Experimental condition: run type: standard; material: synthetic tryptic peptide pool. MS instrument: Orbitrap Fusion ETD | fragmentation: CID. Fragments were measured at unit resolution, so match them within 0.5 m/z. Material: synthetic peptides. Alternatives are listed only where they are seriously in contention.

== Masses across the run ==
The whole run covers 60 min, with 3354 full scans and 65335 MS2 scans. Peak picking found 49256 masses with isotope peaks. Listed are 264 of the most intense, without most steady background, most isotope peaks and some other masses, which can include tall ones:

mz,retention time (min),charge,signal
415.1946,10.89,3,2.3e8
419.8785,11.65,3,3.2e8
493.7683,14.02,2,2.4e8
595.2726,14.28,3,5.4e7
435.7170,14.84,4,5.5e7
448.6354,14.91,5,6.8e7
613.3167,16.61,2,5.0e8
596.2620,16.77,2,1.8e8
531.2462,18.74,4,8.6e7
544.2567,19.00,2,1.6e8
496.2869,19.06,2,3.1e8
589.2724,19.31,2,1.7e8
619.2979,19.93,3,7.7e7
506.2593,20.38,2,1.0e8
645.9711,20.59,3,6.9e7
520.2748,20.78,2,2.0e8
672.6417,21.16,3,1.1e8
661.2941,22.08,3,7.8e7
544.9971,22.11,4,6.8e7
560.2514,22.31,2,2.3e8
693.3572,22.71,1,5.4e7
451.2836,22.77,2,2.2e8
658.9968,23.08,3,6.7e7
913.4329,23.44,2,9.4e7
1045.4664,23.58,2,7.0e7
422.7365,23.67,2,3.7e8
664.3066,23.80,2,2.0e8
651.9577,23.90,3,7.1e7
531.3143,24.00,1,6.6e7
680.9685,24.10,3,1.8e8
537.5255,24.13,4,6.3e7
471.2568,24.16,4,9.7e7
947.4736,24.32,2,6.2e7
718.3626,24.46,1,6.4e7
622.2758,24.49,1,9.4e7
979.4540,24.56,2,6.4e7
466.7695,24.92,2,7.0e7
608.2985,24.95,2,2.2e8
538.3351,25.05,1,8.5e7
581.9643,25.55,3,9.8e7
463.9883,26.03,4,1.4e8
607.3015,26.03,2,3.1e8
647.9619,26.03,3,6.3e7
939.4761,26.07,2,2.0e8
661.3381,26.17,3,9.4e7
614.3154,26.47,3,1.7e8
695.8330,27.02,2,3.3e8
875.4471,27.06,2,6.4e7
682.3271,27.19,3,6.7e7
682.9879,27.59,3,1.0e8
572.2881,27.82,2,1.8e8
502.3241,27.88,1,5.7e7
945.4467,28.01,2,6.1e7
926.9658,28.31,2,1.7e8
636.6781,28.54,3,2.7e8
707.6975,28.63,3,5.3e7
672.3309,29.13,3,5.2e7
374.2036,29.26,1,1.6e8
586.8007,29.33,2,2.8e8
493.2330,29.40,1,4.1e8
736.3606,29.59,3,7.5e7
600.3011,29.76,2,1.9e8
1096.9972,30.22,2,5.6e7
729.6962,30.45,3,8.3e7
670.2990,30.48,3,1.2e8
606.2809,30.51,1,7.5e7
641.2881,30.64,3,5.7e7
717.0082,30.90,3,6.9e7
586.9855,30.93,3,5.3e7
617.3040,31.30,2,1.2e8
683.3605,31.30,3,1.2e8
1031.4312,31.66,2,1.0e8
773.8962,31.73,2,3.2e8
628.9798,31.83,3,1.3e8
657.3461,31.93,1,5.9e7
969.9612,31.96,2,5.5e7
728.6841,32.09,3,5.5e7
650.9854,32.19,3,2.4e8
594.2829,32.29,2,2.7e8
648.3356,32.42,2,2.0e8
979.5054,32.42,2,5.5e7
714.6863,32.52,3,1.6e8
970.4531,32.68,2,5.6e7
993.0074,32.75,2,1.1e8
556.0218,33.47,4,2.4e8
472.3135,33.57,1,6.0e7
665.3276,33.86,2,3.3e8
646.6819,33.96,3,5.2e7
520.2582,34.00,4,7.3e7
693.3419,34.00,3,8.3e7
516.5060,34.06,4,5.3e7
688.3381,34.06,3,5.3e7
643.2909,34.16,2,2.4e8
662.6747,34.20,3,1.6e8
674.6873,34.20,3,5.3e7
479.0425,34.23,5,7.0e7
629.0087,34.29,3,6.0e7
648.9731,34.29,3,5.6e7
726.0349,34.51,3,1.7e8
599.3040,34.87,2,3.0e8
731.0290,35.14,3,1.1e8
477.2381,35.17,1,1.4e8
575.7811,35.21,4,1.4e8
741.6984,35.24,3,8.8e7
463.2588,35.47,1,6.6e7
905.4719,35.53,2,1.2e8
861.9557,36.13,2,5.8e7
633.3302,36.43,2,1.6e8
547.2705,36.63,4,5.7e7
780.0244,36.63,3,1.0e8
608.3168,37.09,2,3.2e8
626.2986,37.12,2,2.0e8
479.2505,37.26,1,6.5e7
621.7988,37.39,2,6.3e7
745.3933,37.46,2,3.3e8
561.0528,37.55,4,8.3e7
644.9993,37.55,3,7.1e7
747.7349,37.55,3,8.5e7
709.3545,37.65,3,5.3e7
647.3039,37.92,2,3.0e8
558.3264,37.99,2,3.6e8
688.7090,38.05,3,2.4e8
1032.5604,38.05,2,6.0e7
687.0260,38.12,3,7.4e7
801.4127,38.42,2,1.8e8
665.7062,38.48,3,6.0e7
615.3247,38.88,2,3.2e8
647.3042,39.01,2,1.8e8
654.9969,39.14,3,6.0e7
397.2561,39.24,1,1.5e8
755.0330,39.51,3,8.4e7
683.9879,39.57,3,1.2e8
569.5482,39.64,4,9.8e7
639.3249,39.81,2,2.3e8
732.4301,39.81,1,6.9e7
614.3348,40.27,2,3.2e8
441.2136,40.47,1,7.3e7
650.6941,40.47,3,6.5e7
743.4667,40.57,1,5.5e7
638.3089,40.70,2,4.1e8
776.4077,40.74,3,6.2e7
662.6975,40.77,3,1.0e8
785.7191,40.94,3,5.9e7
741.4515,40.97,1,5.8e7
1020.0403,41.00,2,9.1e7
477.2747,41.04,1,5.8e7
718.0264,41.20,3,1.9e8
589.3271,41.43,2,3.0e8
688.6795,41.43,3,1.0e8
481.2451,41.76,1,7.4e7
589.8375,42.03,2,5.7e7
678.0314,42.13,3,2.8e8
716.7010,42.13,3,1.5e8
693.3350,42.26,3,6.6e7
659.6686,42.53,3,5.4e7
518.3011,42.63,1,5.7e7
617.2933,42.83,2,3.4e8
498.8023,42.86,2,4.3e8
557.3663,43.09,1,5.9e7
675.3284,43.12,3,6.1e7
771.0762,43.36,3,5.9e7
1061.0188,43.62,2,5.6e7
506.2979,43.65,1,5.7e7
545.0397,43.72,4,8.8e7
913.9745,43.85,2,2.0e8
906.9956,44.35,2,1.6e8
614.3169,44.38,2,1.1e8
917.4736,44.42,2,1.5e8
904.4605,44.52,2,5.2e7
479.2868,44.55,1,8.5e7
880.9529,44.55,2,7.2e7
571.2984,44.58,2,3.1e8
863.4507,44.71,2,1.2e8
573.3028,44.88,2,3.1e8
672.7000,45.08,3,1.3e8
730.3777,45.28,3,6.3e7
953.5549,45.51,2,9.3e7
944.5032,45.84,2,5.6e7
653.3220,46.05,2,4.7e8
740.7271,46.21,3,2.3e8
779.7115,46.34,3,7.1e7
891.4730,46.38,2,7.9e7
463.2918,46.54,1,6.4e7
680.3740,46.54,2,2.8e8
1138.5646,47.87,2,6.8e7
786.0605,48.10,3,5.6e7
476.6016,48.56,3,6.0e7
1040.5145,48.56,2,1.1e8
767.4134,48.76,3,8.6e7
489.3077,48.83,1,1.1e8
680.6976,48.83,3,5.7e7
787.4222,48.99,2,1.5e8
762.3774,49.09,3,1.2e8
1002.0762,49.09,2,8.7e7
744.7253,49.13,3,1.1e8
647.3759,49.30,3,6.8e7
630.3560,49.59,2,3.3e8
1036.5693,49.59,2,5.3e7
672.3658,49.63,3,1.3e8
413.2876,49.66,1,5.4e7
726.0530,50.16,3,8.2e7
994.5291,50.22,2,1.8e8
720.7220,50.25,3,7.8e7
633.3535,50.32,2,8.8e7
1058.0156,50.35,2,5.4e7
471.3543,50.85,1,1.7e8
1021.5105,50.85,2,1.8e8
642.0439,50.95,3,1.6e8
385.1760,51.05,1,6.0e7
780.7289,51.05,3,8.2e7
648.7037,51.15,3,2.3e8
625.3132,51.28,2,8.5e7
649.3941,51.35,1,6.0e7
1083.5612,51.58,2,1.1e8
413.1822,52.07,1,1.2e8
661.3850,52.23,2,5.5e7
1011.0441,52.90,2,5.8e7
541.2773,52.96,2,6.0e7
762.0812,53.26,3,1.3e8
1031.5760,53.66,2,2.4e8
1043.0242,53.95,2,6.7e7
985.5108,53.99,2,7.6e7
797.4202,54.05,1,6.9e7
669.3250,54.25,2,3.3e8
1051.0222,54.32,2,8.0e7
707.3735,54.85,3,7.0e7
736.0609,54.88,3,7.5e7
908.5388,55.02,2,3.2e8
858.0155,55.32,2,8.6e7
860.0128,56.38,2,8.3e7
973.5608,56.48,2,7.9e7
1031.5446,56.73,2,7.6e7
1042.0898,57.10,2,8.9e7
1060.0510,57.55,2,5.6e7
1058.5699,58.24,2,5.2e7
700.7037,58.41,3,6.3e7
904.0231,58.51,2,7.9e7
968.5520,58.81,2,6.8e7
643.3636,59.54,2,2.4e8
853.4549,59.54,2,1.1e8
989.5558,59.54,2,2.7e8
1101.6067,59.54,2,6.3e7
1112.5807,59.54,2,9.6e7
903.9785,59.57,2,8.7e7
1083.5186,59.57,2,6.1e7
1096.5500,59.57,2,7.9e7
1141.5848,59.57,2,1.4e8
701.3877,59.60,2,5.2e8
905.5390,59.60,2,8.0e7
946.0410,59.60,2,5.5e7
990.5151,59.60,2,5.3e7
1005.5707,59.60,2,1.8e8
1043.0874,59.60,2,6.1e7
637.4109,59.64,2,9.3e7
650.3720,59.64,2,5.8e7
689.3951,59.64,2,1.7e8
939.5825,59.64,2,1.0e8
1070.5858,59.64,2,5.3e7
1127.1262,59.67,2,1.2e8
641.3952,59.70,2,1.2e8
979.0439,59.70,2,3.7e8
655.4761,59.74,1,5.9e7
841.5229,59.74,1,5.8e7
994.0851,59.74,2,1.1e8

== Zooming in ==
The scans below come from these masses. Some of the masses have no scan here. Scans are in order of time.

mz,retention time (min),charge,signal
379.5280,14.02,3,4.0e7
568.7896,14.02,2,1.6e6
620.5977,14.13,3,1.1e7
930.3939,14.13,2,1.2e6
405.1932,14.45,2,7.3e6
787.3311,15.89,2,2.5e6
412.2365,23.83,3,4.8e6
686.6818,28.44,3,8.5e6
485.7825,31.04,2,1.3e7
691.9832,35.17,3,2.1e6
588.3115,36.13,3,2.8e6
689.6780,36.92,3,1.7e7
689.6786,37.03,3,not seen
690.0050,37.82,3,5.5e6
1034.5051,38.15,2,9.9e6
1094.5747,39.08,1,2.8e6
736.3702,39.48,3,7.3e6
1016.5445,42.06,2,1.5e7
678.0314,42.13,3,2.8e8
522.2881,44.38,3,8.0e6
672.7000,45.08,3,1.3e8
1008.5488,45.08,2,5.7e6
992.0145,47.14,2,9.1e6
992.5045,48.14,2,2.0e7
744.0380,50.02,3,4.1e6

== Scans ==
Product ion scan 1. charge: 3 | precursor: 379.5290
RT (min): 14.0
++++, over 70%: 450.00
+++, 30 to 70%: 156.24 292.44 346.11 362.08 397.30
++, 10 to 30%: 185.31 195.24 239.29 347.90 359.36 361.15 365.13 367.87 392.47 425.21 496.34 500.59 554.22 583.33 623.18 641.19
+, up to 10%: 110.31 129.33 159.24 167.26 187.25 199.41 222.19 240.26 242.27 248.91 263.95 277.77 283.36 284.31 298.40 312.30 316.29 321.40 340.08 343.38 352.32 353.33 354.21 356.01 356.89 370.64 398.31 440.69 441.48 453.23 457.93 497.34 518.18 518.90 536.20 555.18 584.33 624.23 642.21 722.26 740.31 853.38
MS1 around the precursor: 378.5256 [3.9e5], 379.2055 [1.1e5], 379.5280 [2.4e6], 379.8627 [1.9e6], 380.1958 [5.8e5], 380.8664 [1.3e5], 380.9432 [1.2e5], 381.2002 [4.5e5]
Possible identities: {"THDAESVLKH": 0.99}
Fragment matches:
  450.00 y8^2
  292.44 y5^2
  346.11 y9^3
  397.30 y3
  156.24 y1
  239.29 b2
  554.22 b5
  641.19 b6
  392.47 y7^2
  195.24 y5^3
  583.33 y5
  425.21 b4
  347.90 y6-18^2
  496.34 y4
  248.91 y4^2
  398.31 y3 M+1
  555.18 b5 M+1
  642.21 b6 M+1
  356.89 y6^2
  284.31 y2
  536.20 b5-18
  740.31 b7
  584.33 y5 M+1
  277.77 b5^2
  853.38 b8
  497.34 y4 M+1
  370.64 b7^2

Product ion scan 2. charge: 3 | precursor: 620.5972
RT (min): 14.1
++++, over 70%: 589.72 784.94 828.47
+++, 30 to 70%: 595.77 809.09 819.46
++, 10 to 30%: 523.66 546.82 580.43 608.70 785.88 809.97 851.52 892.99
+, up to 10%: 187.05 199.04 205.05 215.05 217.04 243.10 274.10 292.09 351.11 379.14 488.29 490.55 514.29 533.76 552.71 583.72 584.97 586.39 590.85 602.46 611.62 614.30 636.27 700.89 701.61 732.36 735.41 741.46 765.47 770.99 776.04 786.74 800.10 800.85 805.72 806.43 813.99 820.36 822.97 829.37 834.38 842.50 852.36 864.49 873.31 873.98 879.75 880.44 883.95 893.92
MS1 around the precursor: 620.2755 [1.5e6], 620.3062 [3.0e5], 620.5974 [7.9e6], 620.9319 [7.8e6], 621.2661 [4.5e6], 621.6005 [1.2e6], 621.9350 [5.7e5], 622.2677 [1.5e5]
Possible identities: {"TGGYGSHSEVQHNDVSEG": 0.99}
Fragment matches:
  784.94 b15^2
  828.47 b16^2
  819.46 b16-18^2
  595.77 b17^3
  892.99 b17^2
  851.52 y16^2
  523.66 b15^3
  735.41 b14^2
  741.46 y14^2
  292.09 y3
  822.97 y15^2
  274.10 y3-18
  205.05 y2

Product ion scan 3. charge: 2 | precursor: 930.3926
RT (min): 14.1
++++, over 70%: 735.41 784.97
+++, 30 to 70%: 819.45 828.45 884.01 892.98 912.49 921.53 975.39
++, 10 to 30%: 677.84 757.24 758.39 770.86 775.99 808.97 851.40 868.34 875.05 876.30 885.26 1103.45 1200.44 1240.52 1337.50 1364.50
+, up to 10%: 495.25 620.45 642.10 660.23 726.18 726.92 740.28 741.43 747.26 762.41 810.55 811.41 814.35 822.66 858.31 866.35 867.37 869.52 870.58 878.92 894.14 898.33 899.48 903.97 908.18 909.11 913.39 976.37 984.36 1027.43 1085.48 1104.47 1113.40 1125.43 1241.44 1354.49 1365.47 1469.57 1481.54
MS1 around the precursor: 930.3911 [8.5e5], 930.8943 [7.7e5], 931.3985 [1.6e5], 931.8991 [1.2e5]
Same neutral mass as scan 2, at another charge and at about the same time. Recurring here: that scan's b14^2, b15^2, b16^2, b17^2, y14^2 and y16^2.
Possible identities: {"TGGYGSHSEVQHNDVSEG": 0.99}
Fragment matches:
  784.97 b15^2
  735.41 b14^2
  892.98 b17^2
  921.53 parent-18^2
  828.45 b16^2
  975.39 b10
  1103.45 b11
  757.24 y7
  1240.52 b12
  677.84 b13^2
  851.40 y16^2
  876.30 b9
  1337.50 y12
  1200.44 y11
  868.34 y8-17
  660.23 b7
  984.36 y9
  495.25 a6
  1104.47 b11 M+1
  1241.44 b12 M+1
  1469.57 b14
  741.43 y14^2
  1354.49 b13
  747.26 b8
  1113.40 y10
  976.37 b10 M+1
  740.28 y7-17
  858.31 b9-18
  642.10 b7-18
  1085.48 b11-18
  1481.54 y14
  869.52 y8-17 M+1

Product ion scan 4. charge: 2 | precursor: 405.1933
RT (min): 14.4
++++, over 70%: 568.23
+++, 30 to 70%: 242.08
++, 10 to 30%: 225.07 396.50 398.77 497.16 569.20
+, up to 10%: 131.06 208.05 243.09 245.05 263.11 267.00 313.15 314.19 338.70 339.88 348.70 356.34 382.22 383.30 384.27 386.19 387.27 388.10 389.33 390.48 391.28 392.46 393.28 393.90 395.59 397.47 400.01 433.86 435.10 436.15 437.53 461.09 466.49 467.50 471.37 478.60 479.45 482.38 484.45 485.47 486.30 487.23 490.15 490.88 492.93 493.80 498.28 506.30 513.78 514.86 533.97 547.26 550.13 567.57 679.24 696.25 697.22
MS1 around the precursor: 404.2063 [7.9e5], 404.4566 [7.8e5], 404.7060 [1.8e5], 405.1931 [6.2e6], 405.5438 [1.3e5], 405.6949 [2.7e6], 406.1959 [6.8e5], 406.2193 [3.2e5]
Possible identities: {"IQAPHED": 0.99}
Fragment matches:
  568.23 y5
  242.08 b2
  569.20 y5 M+1
  497.16 y4
  225.07 b2-17
  313.15 b3
  696.25 y6
  679.24 y6-17
  245.05 y2-18
  547.26 b5
  498.28 y4 M+1
  697.22 y6 M+1
  550.13 y5-18

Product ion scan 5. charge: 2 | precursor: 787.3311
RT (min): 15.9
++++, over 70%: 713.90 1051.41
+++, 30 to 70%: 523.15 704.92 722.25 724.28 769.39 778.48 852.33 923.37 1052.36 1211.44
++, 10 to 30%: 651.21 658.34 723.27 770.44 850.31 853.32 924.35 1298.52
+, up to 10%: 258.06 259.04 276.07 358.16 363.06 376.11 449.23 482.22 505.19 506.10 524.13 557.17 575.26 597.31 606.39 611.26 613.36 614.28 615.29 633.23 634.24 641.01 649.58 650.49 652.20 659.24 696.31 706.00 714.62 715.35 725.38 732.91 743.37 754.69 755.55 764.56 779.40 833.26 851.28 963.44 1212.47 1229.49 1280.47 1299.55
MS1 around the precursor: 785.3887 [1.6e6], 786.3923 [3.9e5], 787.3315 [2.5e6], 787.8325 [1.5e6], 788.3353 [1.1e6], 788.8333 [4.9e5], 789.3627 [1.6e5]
Possible identities: {"SGEAHELQAQC(+57.02)SQE": 0.99}
Fragment matches:
  1051.41 b10
  713.90 b13^2
  852.33 b8
  923.37 b9
  778.48 parent-18^2
  722.25 y6
  523.15 y4
  724.28 b7
  1211.44 b11
  1052.36 b10 M+1
  651.21 y5
  723.27 y6 M+1
  853.32 b8 M+1
  850.31 y7
  1298.52 b12
  924.35 b9 M+1
  606.39 b11^2 or y10-18^2
  363.06 y3
  615.29 y10^2
  633.23 y5-18
  696.31 a7
  725.38 b7 M+1
  524.13 y4 M+1
  715.35 y12^2
  611.26 b6
  1299.55 b12 M+1
  505.19 y4-18
  258.06 y2-18
  276.07 y2
  963.44 y8
  652.20 y5 M+1
  482.22 b5
  851.28 y7 M+1
  1280.47 b12-18
  833.26 y7-17
  1229.49 y10

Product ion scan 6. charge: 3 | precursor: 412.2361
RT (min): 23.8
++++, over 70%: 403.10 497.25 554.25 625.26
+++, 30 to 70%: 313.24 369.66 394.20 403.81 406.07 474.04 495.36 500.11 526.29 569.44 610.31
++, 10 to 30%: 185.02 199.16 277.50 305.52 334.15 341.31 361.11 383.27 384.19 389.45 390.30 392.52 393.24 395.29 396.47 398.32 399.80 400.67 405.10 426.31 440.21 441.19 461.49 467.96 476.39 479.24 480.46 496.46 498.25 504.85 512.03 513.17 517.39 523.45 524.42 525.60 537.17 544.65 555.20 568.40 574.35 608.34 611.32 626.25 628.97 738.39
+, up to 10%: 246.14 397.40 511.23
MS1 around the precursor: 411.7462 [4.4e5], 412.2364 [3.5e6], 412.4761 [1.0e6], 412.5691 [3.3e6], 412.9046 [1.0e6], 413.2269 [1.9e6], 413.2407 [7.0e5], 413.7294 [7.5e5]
Possible identities: {"PSGALALANGHVK": 0.99}
Fragment matches:
  497.25 b6 or y10^2
  554.25 y5
  625.26 y6
  569.44 y12^2
  610.31 b7
  313.24 y6^2
  526.29 y11^2
  369.66 y7^2
  495.36 b11^2
  440.21 y4
  626.25 y6 M+1
  555.20 y5 M+1
  479.24 b6-18
  405.10 y8^2
  341.31 b8^2
  398.32 b9^2
  383.27 y3
  185.02 b2
  611.32 b7 M+1
  738.39 y7
  246.14 y2

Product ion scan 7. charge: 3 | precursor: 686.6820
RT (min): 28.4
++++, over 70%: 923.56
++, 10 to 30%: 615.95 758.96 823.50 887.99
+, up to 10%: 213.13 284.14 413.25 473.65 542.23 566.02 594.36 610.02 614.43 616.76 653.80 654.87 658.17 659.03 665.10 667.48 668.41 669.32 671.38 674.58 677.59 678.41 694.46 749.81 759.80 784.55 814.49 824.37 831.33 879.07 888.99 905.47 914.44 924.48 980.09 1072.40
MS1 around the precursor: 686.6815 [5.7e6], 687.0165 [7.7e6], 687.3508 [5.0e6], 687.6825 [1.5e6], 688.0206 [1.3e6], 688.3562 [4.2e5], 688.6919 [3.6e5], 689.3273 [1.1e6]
Possible identities: {"VLAEEEC(+57.02)PALGTQERLSR": 0.99}
Fragment matches:
  923.56 y16^2
  887.99 y15^2
  823.50 y14^2
  758.96 y13^2
  615.95 y16^3
  614.43 y11^2
  653.80 y17^3
  694.46 y12^2
  980.09 y17^2
  213.13 b2
  879.07 y15-18^2
  671.38 b6
  284.14 b3
  914.44 y16-18^2

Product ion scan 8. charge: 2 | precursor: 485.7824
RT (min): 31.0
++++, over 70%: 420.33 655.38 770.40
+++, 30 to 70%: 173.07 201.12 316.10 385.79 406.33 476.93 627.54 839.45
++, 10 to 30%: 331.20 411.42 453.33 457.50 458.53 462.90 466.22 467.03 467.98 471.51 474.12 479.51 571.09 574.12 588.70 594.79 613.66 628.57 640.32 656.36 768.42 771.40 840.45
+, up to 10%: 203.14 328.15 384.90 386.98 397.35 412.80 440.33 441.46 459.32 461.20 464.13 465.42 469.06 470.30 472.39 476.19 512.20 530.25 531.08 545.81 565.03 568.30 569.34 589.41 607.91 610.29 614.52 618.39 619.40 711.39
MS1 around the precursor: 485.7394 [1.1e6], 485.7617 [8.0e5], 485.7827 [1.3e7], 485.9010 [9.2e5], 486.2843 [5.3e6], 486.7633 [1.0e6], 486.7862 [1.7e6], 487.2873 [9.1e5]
Possible identities: {"SLDPVQKAL": 0.99}
Fragment matches:
  420.33 b8^2
  655.38 y6
  770.40 y7
  839.45 b8
  476.93 parent-18^2
  316.10 b3
  385.79 y7^2
  201.12 b2
  173.07 a2
  771.40 y7 M+1
  656.36 y6 M+1
  840.45 b8 M+1
  331.20 y3
  640.32 b6
  768.42 b7
  512.20 b5
  328.15 y6^2
  203.14 y2

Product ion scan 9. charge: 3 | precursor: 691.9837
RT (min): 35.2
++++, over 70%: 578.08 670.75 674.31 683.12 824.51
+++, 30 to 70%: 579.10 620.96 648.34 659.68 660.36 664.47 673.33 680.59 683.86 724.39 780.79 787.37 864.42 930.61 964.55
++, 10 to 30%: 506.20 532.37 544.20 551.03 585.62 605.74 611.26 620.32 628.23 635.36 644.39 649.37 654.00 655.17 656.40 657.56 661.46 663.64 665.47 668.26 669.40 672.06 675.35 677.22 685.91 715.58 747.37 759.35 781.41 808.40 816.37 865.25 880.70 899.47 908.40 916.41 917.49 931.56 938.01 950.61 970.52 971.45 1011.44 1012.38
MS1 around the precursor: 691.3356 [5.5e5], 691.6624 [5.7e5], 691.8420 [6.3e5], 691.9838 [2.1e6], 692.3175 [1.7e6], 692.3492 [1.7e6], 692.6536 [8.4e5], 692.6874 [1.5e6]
Possible identities: {"DVNDHSPVFFENEM(+15.99)HLK": 0.99}
Fragment matches:
  930.61 y15^2
  620.96 y15^3
  864.42 b8
  673.33 y5
  964.55 b16^2
  787.37 y6
  605.74 y9^2 or b15^3
  916.41 y7
  1011.44 b9
  747.37 y12^2 or b7-18
  865.25 b8 M+1
  532.37 y8^2
  1012.38 b9 M+1
  544.20 y4
  644.39 b11^2
  917.49 y7 M+1
  506.20 b9^2
  668.26 b6

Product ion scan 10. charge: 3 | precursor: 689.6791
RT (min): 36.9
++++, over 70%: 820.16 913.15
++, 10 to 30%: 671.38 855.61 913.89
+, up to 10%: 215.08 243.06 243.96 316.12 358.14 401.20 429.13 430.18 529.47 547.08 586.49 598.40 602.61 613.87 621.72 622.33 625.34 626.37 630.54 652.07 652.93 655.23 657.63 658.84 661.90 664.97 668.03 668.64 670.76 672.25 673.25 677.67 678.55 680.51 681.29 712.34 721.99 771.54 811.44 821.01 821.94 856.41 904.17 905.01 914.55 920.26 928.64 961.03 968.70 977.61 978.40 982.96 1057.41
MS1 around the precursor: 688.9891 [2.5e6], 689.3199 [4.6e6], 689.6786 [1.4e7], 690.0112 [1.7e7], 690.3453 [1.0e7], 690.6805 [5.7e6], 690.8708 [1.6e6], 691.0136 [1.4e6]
Possible identities: {"LEDAPVSIANPFTNGHQEK": 0.99}
Fragment matches:
  913.15 y17^2
  820.16 y15^2
  855.61 y16^2
  977.61 y18^2
  429.13 b4
  358.14 b3
  721.99 y13^2
  243.06 b2
  652.07 y18^3
  771.54 y14^2
  586.49 y10^2
  621.72 y11^2
  430.18 b4 M+1

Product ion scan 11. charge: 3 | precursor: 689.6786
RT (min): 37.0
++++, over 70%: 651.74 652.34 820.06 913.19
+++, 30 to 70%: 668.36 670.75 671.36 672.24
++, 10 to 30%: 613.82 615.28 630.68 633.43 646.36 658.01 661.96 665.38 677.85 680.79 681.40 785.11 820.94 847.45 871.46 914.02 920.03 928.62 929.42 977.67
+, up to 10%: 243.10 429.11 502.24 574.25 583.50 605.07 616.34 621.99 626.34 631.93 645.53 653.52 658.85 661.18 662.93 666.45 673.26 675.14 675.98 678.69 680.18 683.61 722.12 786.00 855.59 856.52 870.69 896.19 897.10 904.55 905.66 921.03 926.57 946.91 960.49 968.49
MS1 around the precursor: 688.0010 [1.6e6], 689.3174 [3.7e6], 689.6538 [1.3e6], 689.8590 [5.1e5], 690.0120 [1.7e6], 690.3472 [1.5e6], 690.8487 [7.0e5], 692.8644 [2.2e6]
Same precursor as scan 10 and at about the same time. Recurring here: scan 10's b4, y11^2, y13^2, y15^2, y16^2, y17^2, y18^2 and y18^3.
Possible identities: {"LEDAPVSIANPFTNGHQEK": 0.98}
Fragment matches:
  913.19 y17^2
  652.34 y18^3
  820.06 y15^2
  977.67 y18^2
  429.11 b4
  621.99 y11^2
  855.59 y16^2
  722.12 y13^2
  243.10 b2
  968.49 y18-18^2
  960.49 y8

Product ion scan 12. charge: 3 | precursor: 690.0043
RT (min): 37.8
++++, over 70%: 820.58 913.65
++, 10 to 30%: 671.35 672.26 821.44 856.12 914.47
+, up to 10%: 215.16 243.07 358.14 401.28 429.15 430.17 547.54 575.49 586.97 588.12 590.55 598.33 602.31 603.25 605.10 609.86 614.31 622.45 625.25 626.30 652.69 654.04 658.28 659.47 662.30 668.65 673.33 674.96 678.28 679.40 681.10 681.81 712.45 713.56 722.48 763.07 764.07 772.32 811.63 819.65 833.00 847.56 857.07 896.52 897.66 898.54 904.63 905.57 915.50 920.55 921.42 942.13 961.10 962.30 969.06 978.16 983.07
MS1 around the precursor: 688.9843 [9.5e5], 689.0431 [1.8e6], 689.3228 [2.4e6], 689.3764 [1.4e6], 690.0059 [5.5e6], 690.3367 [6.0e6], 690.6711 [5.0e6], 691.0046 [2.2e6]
Against scan 10, the neutral mass is about 0.98 Da heavier. The peaks in common include that scan's b2, b3, b4, y13^2, y15^2 and y17^2.
Possible identities: {"LEDAPVSIANPFTN(+0.98)GHQEK": 0.90}
Fragment matches:
  913.65 y17^2
  820.58 y15^2
  856.12 y16^2
  429.15 b4
  978.16 y18^2
  358.14 b3
  243.07 b2
  722.48 y13^2
  622.45 y11^2
  896.52 b9
  430.17 b4 M+1
  833.00 b16^2
  625.25 b6

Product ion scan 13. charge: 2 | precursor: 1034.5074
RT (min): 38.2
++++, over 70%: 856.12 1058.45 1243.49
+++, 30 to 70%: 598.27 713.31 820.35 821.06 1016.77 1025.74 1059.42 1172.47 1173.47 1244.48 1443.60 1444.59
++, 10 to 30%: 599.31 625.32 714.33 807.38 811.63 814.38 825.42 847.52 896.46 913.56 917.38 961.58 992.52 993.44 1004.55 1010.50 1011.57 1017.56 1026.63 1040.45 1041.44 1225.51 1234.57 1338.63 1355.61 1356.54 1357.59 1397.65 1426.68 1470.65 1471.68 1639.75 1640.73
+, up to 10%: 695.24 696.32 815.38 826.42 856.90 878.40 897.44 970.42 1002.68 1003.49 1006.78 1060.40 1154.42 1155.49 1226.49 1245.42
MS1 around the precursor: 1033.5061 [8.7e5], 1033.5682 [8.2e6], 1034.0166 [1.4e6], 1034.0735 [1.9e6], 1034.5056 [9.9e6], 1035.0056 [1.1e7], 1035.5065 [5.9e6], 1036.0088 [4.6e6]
Same neutral mass as scan 12, at another charge and at about the same time. Shared peaks include scan 12's b6, b9, y15^2, y16^2 and y17^2.
Possible identities: {"LEDAPVSIANPFTN(+0.98)GHQEK": 0.95}
Fragment matches:
  1058.45 y9
  1243.49 y11
  856.12 y16^2
  1059.42 y9 M+1
  1172.47 y10
  1244.48 y11 M+1
  1025.74 parent-18^2
  713.31 y6
  598.27 y5
  1173.47 y10 M+1
  820.35 y15^2
  1443.60 y13
  1444.59 y13 M+1
  913.56 y17^2
  1010.50 b10
  1356.54 y12
  814.38 y7
  1470.65 b14
  825.42 b8
  714.33 y6 M+1
  961.58 b18^2 or y8
  1357.59 y12 M+1
  1011.57 b10 M+1
  1640.73 y15 M+1
  1471.68 b14 M+1
  1639.75 y15
  896.46 b9
  1040.45 y9-18
  1355.61 b13
  993.44 b10-17
  599.31 y5 M+1
  807.38 b8-18
  1338.63 b13-17 or y12-18
  1225.51 y11-18
  625.32 b6
  992.52 b10-18
  1426.68 y13-17
  815.38 y7 M+1
  1155.49 y10-17
  826.42 b8 M+1
  897.44 b9 M+1
  878.40 b9-18
  695.24 y6-18

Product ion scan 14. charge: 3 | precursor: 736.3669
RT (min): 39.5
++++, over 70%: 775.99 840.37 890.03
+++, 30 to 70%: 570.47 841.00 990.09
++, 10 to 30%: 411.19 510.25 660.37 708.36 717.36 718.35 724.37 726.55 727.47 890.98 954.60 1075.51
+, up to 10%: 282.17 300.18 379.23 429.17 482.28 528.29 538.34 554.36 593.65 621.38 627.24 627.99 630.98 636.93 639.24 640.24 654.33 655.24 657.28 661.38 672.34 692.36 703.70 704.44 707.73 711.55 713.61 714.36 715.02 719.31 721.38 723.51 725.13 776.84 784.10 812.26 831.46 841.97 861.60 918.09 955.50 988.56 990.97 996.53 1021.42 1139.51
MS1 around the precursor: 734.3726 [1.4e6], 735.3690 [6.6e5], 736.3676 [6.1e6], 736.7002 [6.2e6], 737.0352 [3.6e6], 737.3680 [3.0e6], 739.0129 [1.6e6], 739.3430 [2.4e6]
Possible identities: {"EVAEVESPLNPSC(+57.02)KIMTFR": 0.99}
Fragment matches:
  890.03 y15^2
  840.37 y14^2
  775.99 y13^2
  990.09 y17^2
  570.47 y9^2
  954.60 y16^2 or b9
  411.19 b4-18
  510.25 b5-18
  660.37 y17^3
  627.24 y10^2 or b12^2
  639.24 b6-18
  1139.51 y9
  429.17 b4
  300.18 b3
  554.36 y4
  528.29 b5
  282.17 b3-18
  657.28 b6
  640.24 b6-18 M+1

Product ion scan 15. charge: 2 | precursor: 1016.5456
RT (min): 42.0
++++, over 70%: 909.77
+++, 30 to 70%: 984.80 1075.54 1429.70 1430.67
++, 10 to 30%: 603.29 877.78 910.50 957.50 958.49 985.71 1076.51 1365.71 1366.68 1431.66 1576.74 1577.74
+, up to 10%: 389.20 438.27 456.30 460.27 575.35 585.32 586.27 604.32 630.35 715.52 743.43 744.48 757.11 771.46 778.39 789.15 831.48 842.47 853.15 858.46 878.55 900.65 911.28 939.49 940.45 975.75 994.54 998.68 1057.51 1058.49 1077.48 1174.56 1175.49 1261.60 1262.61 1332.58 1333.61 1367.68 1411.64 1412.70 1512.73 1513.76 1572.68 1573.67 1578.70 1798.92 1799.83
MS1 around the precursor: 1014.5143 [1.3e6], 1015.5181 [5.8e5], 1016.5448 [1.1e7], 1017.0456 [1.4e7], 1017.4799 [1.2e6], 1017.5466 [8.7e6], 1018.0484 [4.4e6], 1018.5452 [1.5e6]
Possible identities: {"VDLKFPASVPM(+15.99)GAQDLISK": 0.99}
Fragment matches:
  909.77 y17^2
  1429.70 y14
  1075.54 y10
  1430.67 y14 M+1
  1076.51 y10 M+1
  957.50 b9
  603.29 b5
  958.49 b9 M+1
  1577.74 y15 M+1
  1576.74 y15
  789.15 y15^2
  604.32 b5 M+1
  585.32 b5-18
  743.43 a7
  1261.60 y12
  939.49 b9-18
  853.15 y16^2
  456.30 b4
  1174.56 y11
  1262.61 y12 M+1
  460.27 y4
  1175.49 y11 M+1
  858.46 b8
  831.48 y8
  771.46 b7
  1573.67 b15 M+1
  1572.68 b15
  1057.51 y10-18
  715.52 y14^2
  1799.83 b17 M+1
  1332.58 y13
  438.27 b4-18
  1412.70 y14-17
  1411.64 y14-18
  1798.92 b17
  1333.61 y13 M+1

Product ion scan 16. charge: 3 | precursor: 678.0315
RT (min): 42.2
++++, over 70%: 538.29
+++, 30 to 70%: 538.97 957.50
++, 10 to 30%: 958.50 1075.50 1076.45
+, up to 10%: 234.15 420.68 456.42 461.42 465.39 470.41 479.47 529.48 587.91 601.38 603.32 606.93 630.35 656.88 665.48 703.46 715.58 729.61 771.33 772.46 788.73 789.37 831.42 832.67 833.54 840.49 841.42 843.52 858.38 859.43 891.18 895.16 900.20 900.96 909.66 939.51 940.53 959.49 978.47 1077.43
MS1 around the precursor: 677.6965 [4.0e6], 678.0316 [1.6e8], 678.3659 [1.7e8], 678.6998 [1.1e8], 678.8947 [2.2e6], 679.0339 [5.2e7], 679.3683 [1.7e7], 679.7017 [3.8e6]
The same neutral mass as scan 15, in a different charge state and at about the same time. Recurring here: that scan's b4, b8, b9, y8, y10, y14^2, y15^2 and y17^2.
Possible identities: {"VDLKFPASVPM(+15.99)GAQDLISK": 0.99}
Fragment matches:
  538.29 y10^2
  957.50 b9
  958.50 b9 M+1
  1075.50 y10
  1076.45 y10 M+1
  470.41 b9-18^2
  900.20 b17^2
  479.47 b9^2
  858.38 b8
  840.49 b8-18
  789.37 y15^2
  715.58 y14^2
  939.51 b9-18
  909.66 y17^2
  831.42 y8
  587.91 y11^2
  456.42 b4
  606.93 y17^3
  665.48 b13^2
  859.43 b8 M+1
  841.42 b8-18 M+1
  978.47 y9

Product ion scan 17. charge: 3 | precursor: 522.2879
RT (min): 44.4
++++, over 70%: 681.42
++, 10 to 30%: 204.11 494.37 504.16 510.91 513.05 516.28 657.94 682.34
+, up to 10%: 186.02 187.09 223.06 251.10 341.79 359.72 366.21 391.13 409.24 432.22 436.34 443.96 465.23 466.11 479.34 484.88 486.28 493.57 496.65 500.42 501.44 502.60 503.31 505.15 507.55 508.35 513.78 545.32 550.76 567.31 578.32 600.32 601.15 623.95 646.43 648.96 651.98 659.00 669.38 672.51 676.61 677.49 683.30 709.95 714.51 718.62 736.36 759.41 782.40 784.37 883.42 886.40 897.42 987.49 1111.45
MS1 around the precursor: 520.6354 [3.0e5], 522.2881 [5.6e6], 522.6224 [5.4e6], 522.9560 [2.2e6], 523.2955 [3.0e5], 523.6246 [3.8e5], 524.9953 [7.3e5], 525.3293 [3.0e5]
Possible identities: {"HLDVLTGFHLLDGK": 0.99}
Fragment matches:
  681.42 b12^2
  204.11 y2
  510.91 b9^2
  657.94 y12^2
  682.34 y6
  494.37 y9^2
  516.28 parent-18^3
  567.31 b10^2
  251.10 b2
  714.51 y13^2
  545.32 y5
  465.23 b4
  883.42 b8
  623.95 b11^2
  683.30 y6 M+1
  578.32 b5
  432.22 y4
  223.06 a2
  600.32 y11^2
  443.96 y8^2
  709.95 b13^2
  736.36 b7
  886.40 y8
  987.49 y9
  466.11 b4 M+1
  366.21 b3

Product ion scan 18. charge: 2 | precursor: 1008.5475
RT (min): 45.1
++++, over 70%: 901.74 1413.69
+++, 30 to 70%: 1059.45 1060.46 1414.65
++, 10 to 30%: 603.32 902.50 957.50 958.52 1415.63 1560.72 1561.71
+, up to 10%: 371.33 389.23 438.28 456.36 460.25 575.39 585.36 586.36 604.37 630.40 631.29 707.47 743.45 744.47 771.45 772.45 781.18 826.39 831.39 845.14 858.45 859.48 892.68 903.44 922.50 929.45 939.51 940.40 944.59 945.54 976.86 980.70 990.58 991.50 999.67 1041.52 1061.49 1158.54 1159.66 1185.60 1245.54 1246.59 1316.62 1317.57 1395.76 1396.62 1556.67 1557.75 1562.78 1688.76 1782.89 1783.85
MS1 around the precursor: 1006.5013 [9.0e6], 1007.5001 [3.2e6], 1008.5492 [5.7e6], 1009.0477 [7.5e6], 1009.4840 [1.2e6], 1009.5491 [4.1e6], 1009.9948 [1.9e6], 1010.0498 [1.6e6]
Against scan 16, this peptide measures about 15.99 Da lighter. The peaks in common include scan 16's b8, b9 and y8. Moved by the same mass, divided by the ion's charge: that scan's y10 to 1059.45, y14^2 to 707.47, y17^2 to 901.74.
Possible identities: {"VDLKFPASVPMGAQDLISK": 0.99}
Fragment matches:
  901.74 y17^2
  1413.69 y14
  1059.45 y10
  1414.65 y14 M+1
  1060.46 y10 M+1
  603.32 b5
  957.50 b9
  1561.71 y15 M+1
  1560.72 y15
  958.52 b9 M+1
  585.36 b5-18
  1158.54 y11
  604.37 b5 M+1
  743.45 a7
  1245.54 y12
  939.51 b9-18
  1556.67 b15
  999.67 parent-18^2
  1246.59 y12 M+1
  858.45 b8
  1159.66 y11 M+1
  460.25 y4
  831.39 y8
  1557.75 b15 M+1
  438.28 b4-18
  771.45 b7
  1316.62 y13
  1317.57 y13 M+1
  1395.76 y14-18
  1782.89 b17
  707.47 y14^2
  859.48 b8 M+1
  1041.52 y10-18
  772.45 b7 M+1
  1185.60 b11

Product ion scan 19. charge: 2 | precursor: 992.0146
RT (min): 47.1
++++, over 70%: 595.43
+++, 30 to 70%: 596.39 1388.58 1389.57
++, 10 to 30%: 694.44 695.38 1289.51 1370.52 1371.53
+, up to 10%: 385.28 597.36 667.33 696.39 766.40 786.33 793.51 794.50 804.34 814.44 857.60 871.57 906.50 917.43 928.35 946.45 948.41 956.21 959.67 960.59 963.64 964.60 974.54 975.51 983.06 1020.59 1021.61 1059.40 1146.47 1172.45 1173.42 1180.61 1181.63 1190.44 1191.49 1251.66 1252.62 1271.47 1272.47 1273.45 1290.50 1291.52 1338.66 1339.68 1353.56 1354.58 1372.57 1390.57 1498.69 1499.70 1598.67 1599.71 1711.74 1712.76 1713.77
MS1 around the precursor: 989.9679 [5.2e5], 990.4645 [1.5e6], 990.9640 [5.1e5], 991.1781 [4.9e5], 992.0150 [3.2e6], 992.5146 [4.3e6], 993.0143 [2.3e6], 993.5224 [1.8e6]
Possible identities: {"EINGAC(+57.02)SAC(+57.02)GGLVVPLLPR": 0.99}
Fragment matches:
  595.43 y5
  1388.58 b14
  1389.57 b14 M+1
  596.39 y5 M+1
  694.44 y6
  1371.53 b14-17
  1289.51 b13
  1370.52 b14-18
  695.38 y6 M+1
  1372.57 b14-17 M+1
  1290.50 b13 M+1
  793.51 y7
  963.64 y9
  1272.47 b13-17
  1711.74 b17
  1180.61 y11
  1271.47 b13-18
  385.28 y3
  1020.59 y10
  1181.63 y11 M+1
  794.50 y7 M+1
  983.06 parent-18^2
  1173.42 b12-17
  1190.44 b12
  1498.69 y14
  1338.66 y13
  1172.45 b12-18
  1339.68 y13 M+1
  1598.67 b16
  1273.45 b13-17 M+1
  1499.70 y14 M+1
  1191.49 b12 M+1
  1021.61 y10 M+1
  906.50 y8
  1251.66 y12
  1252.62 y12 M+1
  1059.40 b11-18
  786.33 b8-17

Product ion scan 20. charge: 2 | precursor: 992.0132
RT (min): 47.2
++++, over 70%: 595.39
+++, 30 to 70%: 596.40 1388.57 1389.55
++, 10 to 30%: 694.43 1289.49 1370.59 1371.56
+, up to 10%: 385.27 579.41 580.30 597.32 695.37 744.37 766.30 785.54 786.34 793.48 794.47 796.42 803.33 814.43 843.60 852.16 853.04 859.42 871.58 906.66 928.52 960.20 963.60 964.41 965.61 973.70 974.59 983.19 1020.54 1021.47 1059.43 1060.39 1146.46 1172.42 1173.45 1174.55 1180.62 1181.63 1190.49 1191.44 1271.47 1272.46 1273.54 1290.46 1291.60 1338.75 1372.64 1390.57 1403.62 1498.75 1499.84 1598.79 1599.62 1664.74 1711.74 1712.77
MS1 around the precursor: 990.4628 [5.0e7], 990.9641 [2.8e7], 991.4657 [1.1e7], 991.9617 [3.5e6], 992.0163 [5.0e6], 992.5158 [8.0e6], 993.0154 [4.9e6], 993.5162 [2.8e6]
Same precursor as scan 19 and at about the same time. Shared peaks include scan 19's y5, y6, y7, y8, y9, y11, y13 and y14.
Possible identities: {"EINGAC(+57.02)SAC(+57.02)GGLVVPLLPR": 0.99}
Fragment matches:
  595.39 y5
  1388.57 b14
  1389.55 b14 M+1
  596.40 y5 M+1
  694.43 y6
  1371.56 b14-17
  1289.49 b13
  1370.59 b14-18
  695.37 y6 M+1
  1290.46 b13 M+1
  1372.64 b14-17 M+1
  1712.77 b17 M+1
  1711.74 b17
  793.48 y7
  1272.46 b13-17
  1271.47 b13-18
  1180.62 y11
  1338.75 y13
  963.60 y9
  1190.49 b12
  1599.62 b16 M+1
  1181.63 y11 M+1
  1598.79 b16
  1173.45 b12-17
  385.27 y3
  1172.42 b12-18
  1498.75 y14
  1191.44 b12 M+1
  794.47 y7 M+1
  1060.39 b11-17
  785.54 y15^2
  1273.54 b13-17 M+1
  906.66 y8
  1499.84 y14 M+1
  803.33 b8
  1059.43 b11-18

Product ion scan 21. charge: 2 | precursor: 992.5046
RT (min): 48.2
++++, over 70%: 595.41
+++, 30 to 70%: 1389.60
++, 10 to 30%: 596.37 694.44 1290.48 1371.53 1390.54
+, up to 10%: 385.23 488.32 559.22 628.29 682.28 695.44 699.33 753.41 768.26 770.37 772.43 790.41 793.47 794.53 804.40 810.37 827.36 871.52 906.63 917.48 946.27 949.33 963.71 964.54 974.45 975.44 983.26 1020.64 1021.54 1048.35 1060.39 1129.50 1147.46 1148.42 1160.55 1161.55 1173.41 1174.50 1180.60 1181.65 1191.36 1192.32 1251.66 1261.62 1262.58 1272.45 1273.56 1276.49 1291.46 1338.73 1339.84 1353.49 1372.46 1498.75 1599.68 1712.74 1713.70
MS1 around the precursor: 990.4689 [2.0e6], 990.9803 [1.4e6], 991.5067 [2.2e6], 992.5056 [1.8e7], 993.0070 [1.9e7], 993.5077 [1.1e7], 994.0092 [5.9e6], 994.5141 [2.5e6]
Against scan 19, the neutral mass is about 0.98 Da heavier. Shared peaks include that scan's y7, y8, y9, y10, y11, y12, y13 and y14.
Possible identities: {"EIN(+0.98)GAC(+57.02)SAC(+57.02)GGLVVPLLPR": 0.95}
Fragment matches:
  595.41 y5
  1389.60 b14
  694.44 y6
  1371.53 b14-18
  1390.54 b14 M+1
  596.37 y5 M+1
  1290.48 b13
  1272.45 b13-18
  1712.74 b17
  793.47 y7
  1180.60 y11
  1020.64 y10
  1173.41 b12-18
  871.52 y17^2
  695.44 y6 M+1
  1191.36 b12
  1338.73 y13
  1599.68 b16
  385.23 y3
  963.71 y9
  1251.66 y12
  1498.75 y14
  1713.70 b17 M+1
  1291.46 b13 M+1
  1060.39 b11-18
  1181.65 y11 M+1
  906.63 y8
  1021.54 y10 M+1
  794.53 y7 M+1
  946.27 b9-18
  1339.84 y13 M+1
  1192.32 b12 M+1

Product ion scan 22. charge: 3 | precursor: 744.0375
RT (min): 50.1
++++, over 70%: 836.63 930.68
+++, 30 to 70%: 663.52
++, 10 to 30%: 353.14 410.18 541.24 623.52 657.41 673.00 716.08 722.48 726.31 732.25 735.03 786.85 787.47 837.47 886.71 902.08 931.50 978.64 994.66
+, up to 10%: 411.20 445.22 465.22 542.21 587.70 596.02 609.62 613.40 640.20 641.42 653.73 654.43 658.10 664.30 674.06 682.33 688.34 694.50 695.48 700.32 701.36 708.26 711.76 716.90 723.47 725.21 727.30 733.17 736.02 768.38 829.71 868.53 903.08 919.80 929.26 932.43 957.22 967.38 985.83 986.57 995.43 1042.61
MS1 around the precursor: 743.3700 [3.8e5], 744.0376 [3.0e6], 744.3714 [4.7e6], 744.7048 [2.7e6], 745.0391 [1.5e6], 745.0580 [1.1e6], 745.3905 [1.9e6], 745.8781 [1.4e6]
Possible identities: {"ELQGMVEVVAENYHNIWAK": 0.99}
Fragment matches:
  930.68 y16^2
  836.63 y14^2
  663.52 y17^3
  787.47 b7
  786.85 y13^2
  994.66 y17^2
  410.18 b4-18 or y10-18^3
  541.24 b5-18
  722.48 y12^2
  353.14 b3-18
  732.25 b13^2
  902.08 y15^2
  673.00 y11^2
  886.71 b8
  623.52 y10^2
  613.40 y5-18
  868.53 b8-18
  768.38 y6

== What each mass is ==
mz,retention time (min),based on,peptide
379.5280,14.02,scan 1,THDAESVLKH
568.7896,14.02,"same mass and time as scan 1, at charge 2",THDAESVLKH
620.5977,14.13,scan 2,TGGYGSHSEVQHNDVSEG
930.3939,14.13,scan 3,TGGYGSHSEVQHNDVSEG
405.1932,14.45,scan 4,IQAPHED
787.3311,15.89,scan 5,SGEAHELQAQC(+57.02)SQE
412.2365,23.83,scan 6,PSGALALANGHVK
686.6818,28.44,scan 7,VLAEEEC(+57.02)PALGTQERLSR
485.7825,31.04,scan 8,SLDPVQKAL
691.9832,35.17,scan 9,DVNDHSPVFFENEM(+15.99)HLK
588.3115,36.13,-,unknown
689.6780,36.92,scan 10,LEDAPVSIANPFTNGHQEK
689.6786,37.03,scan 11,LEDAPVSIANPFTNGHQEK
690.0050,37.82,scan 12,LEDAPVSIANPFTN(+0.98)GHQEK
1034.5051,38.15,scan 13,LEDAPVSIANPFTN(+0.98)GHQEK
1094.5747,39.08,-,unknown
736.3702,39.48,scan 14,EVAEVESPLNPSC(+57.02)KIMTFR
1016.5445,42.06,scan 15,VDLKFPASVPM(+15.99)GAQDLISK
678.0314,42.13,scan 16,VDLKFPASVPM(+15.99)GAQDLISK
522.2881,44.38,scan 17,HLDVLTGFHLLDGK
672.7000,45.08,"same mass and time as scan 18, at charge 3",VDLKFPASVPMGAQDLISK
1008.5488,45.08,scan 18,VDLKFPASVPMGAQDLISK
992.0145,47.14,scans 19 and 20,EINGAC(+57.02)SAC(+57.02)GGLVVPLLPR
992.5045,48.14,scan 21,EIN(+0.98)GAC(+57.02)SAC(+57.02)GGLVVPLLPR
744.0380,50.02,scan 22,ELQGMVEVVAENYHNIWAK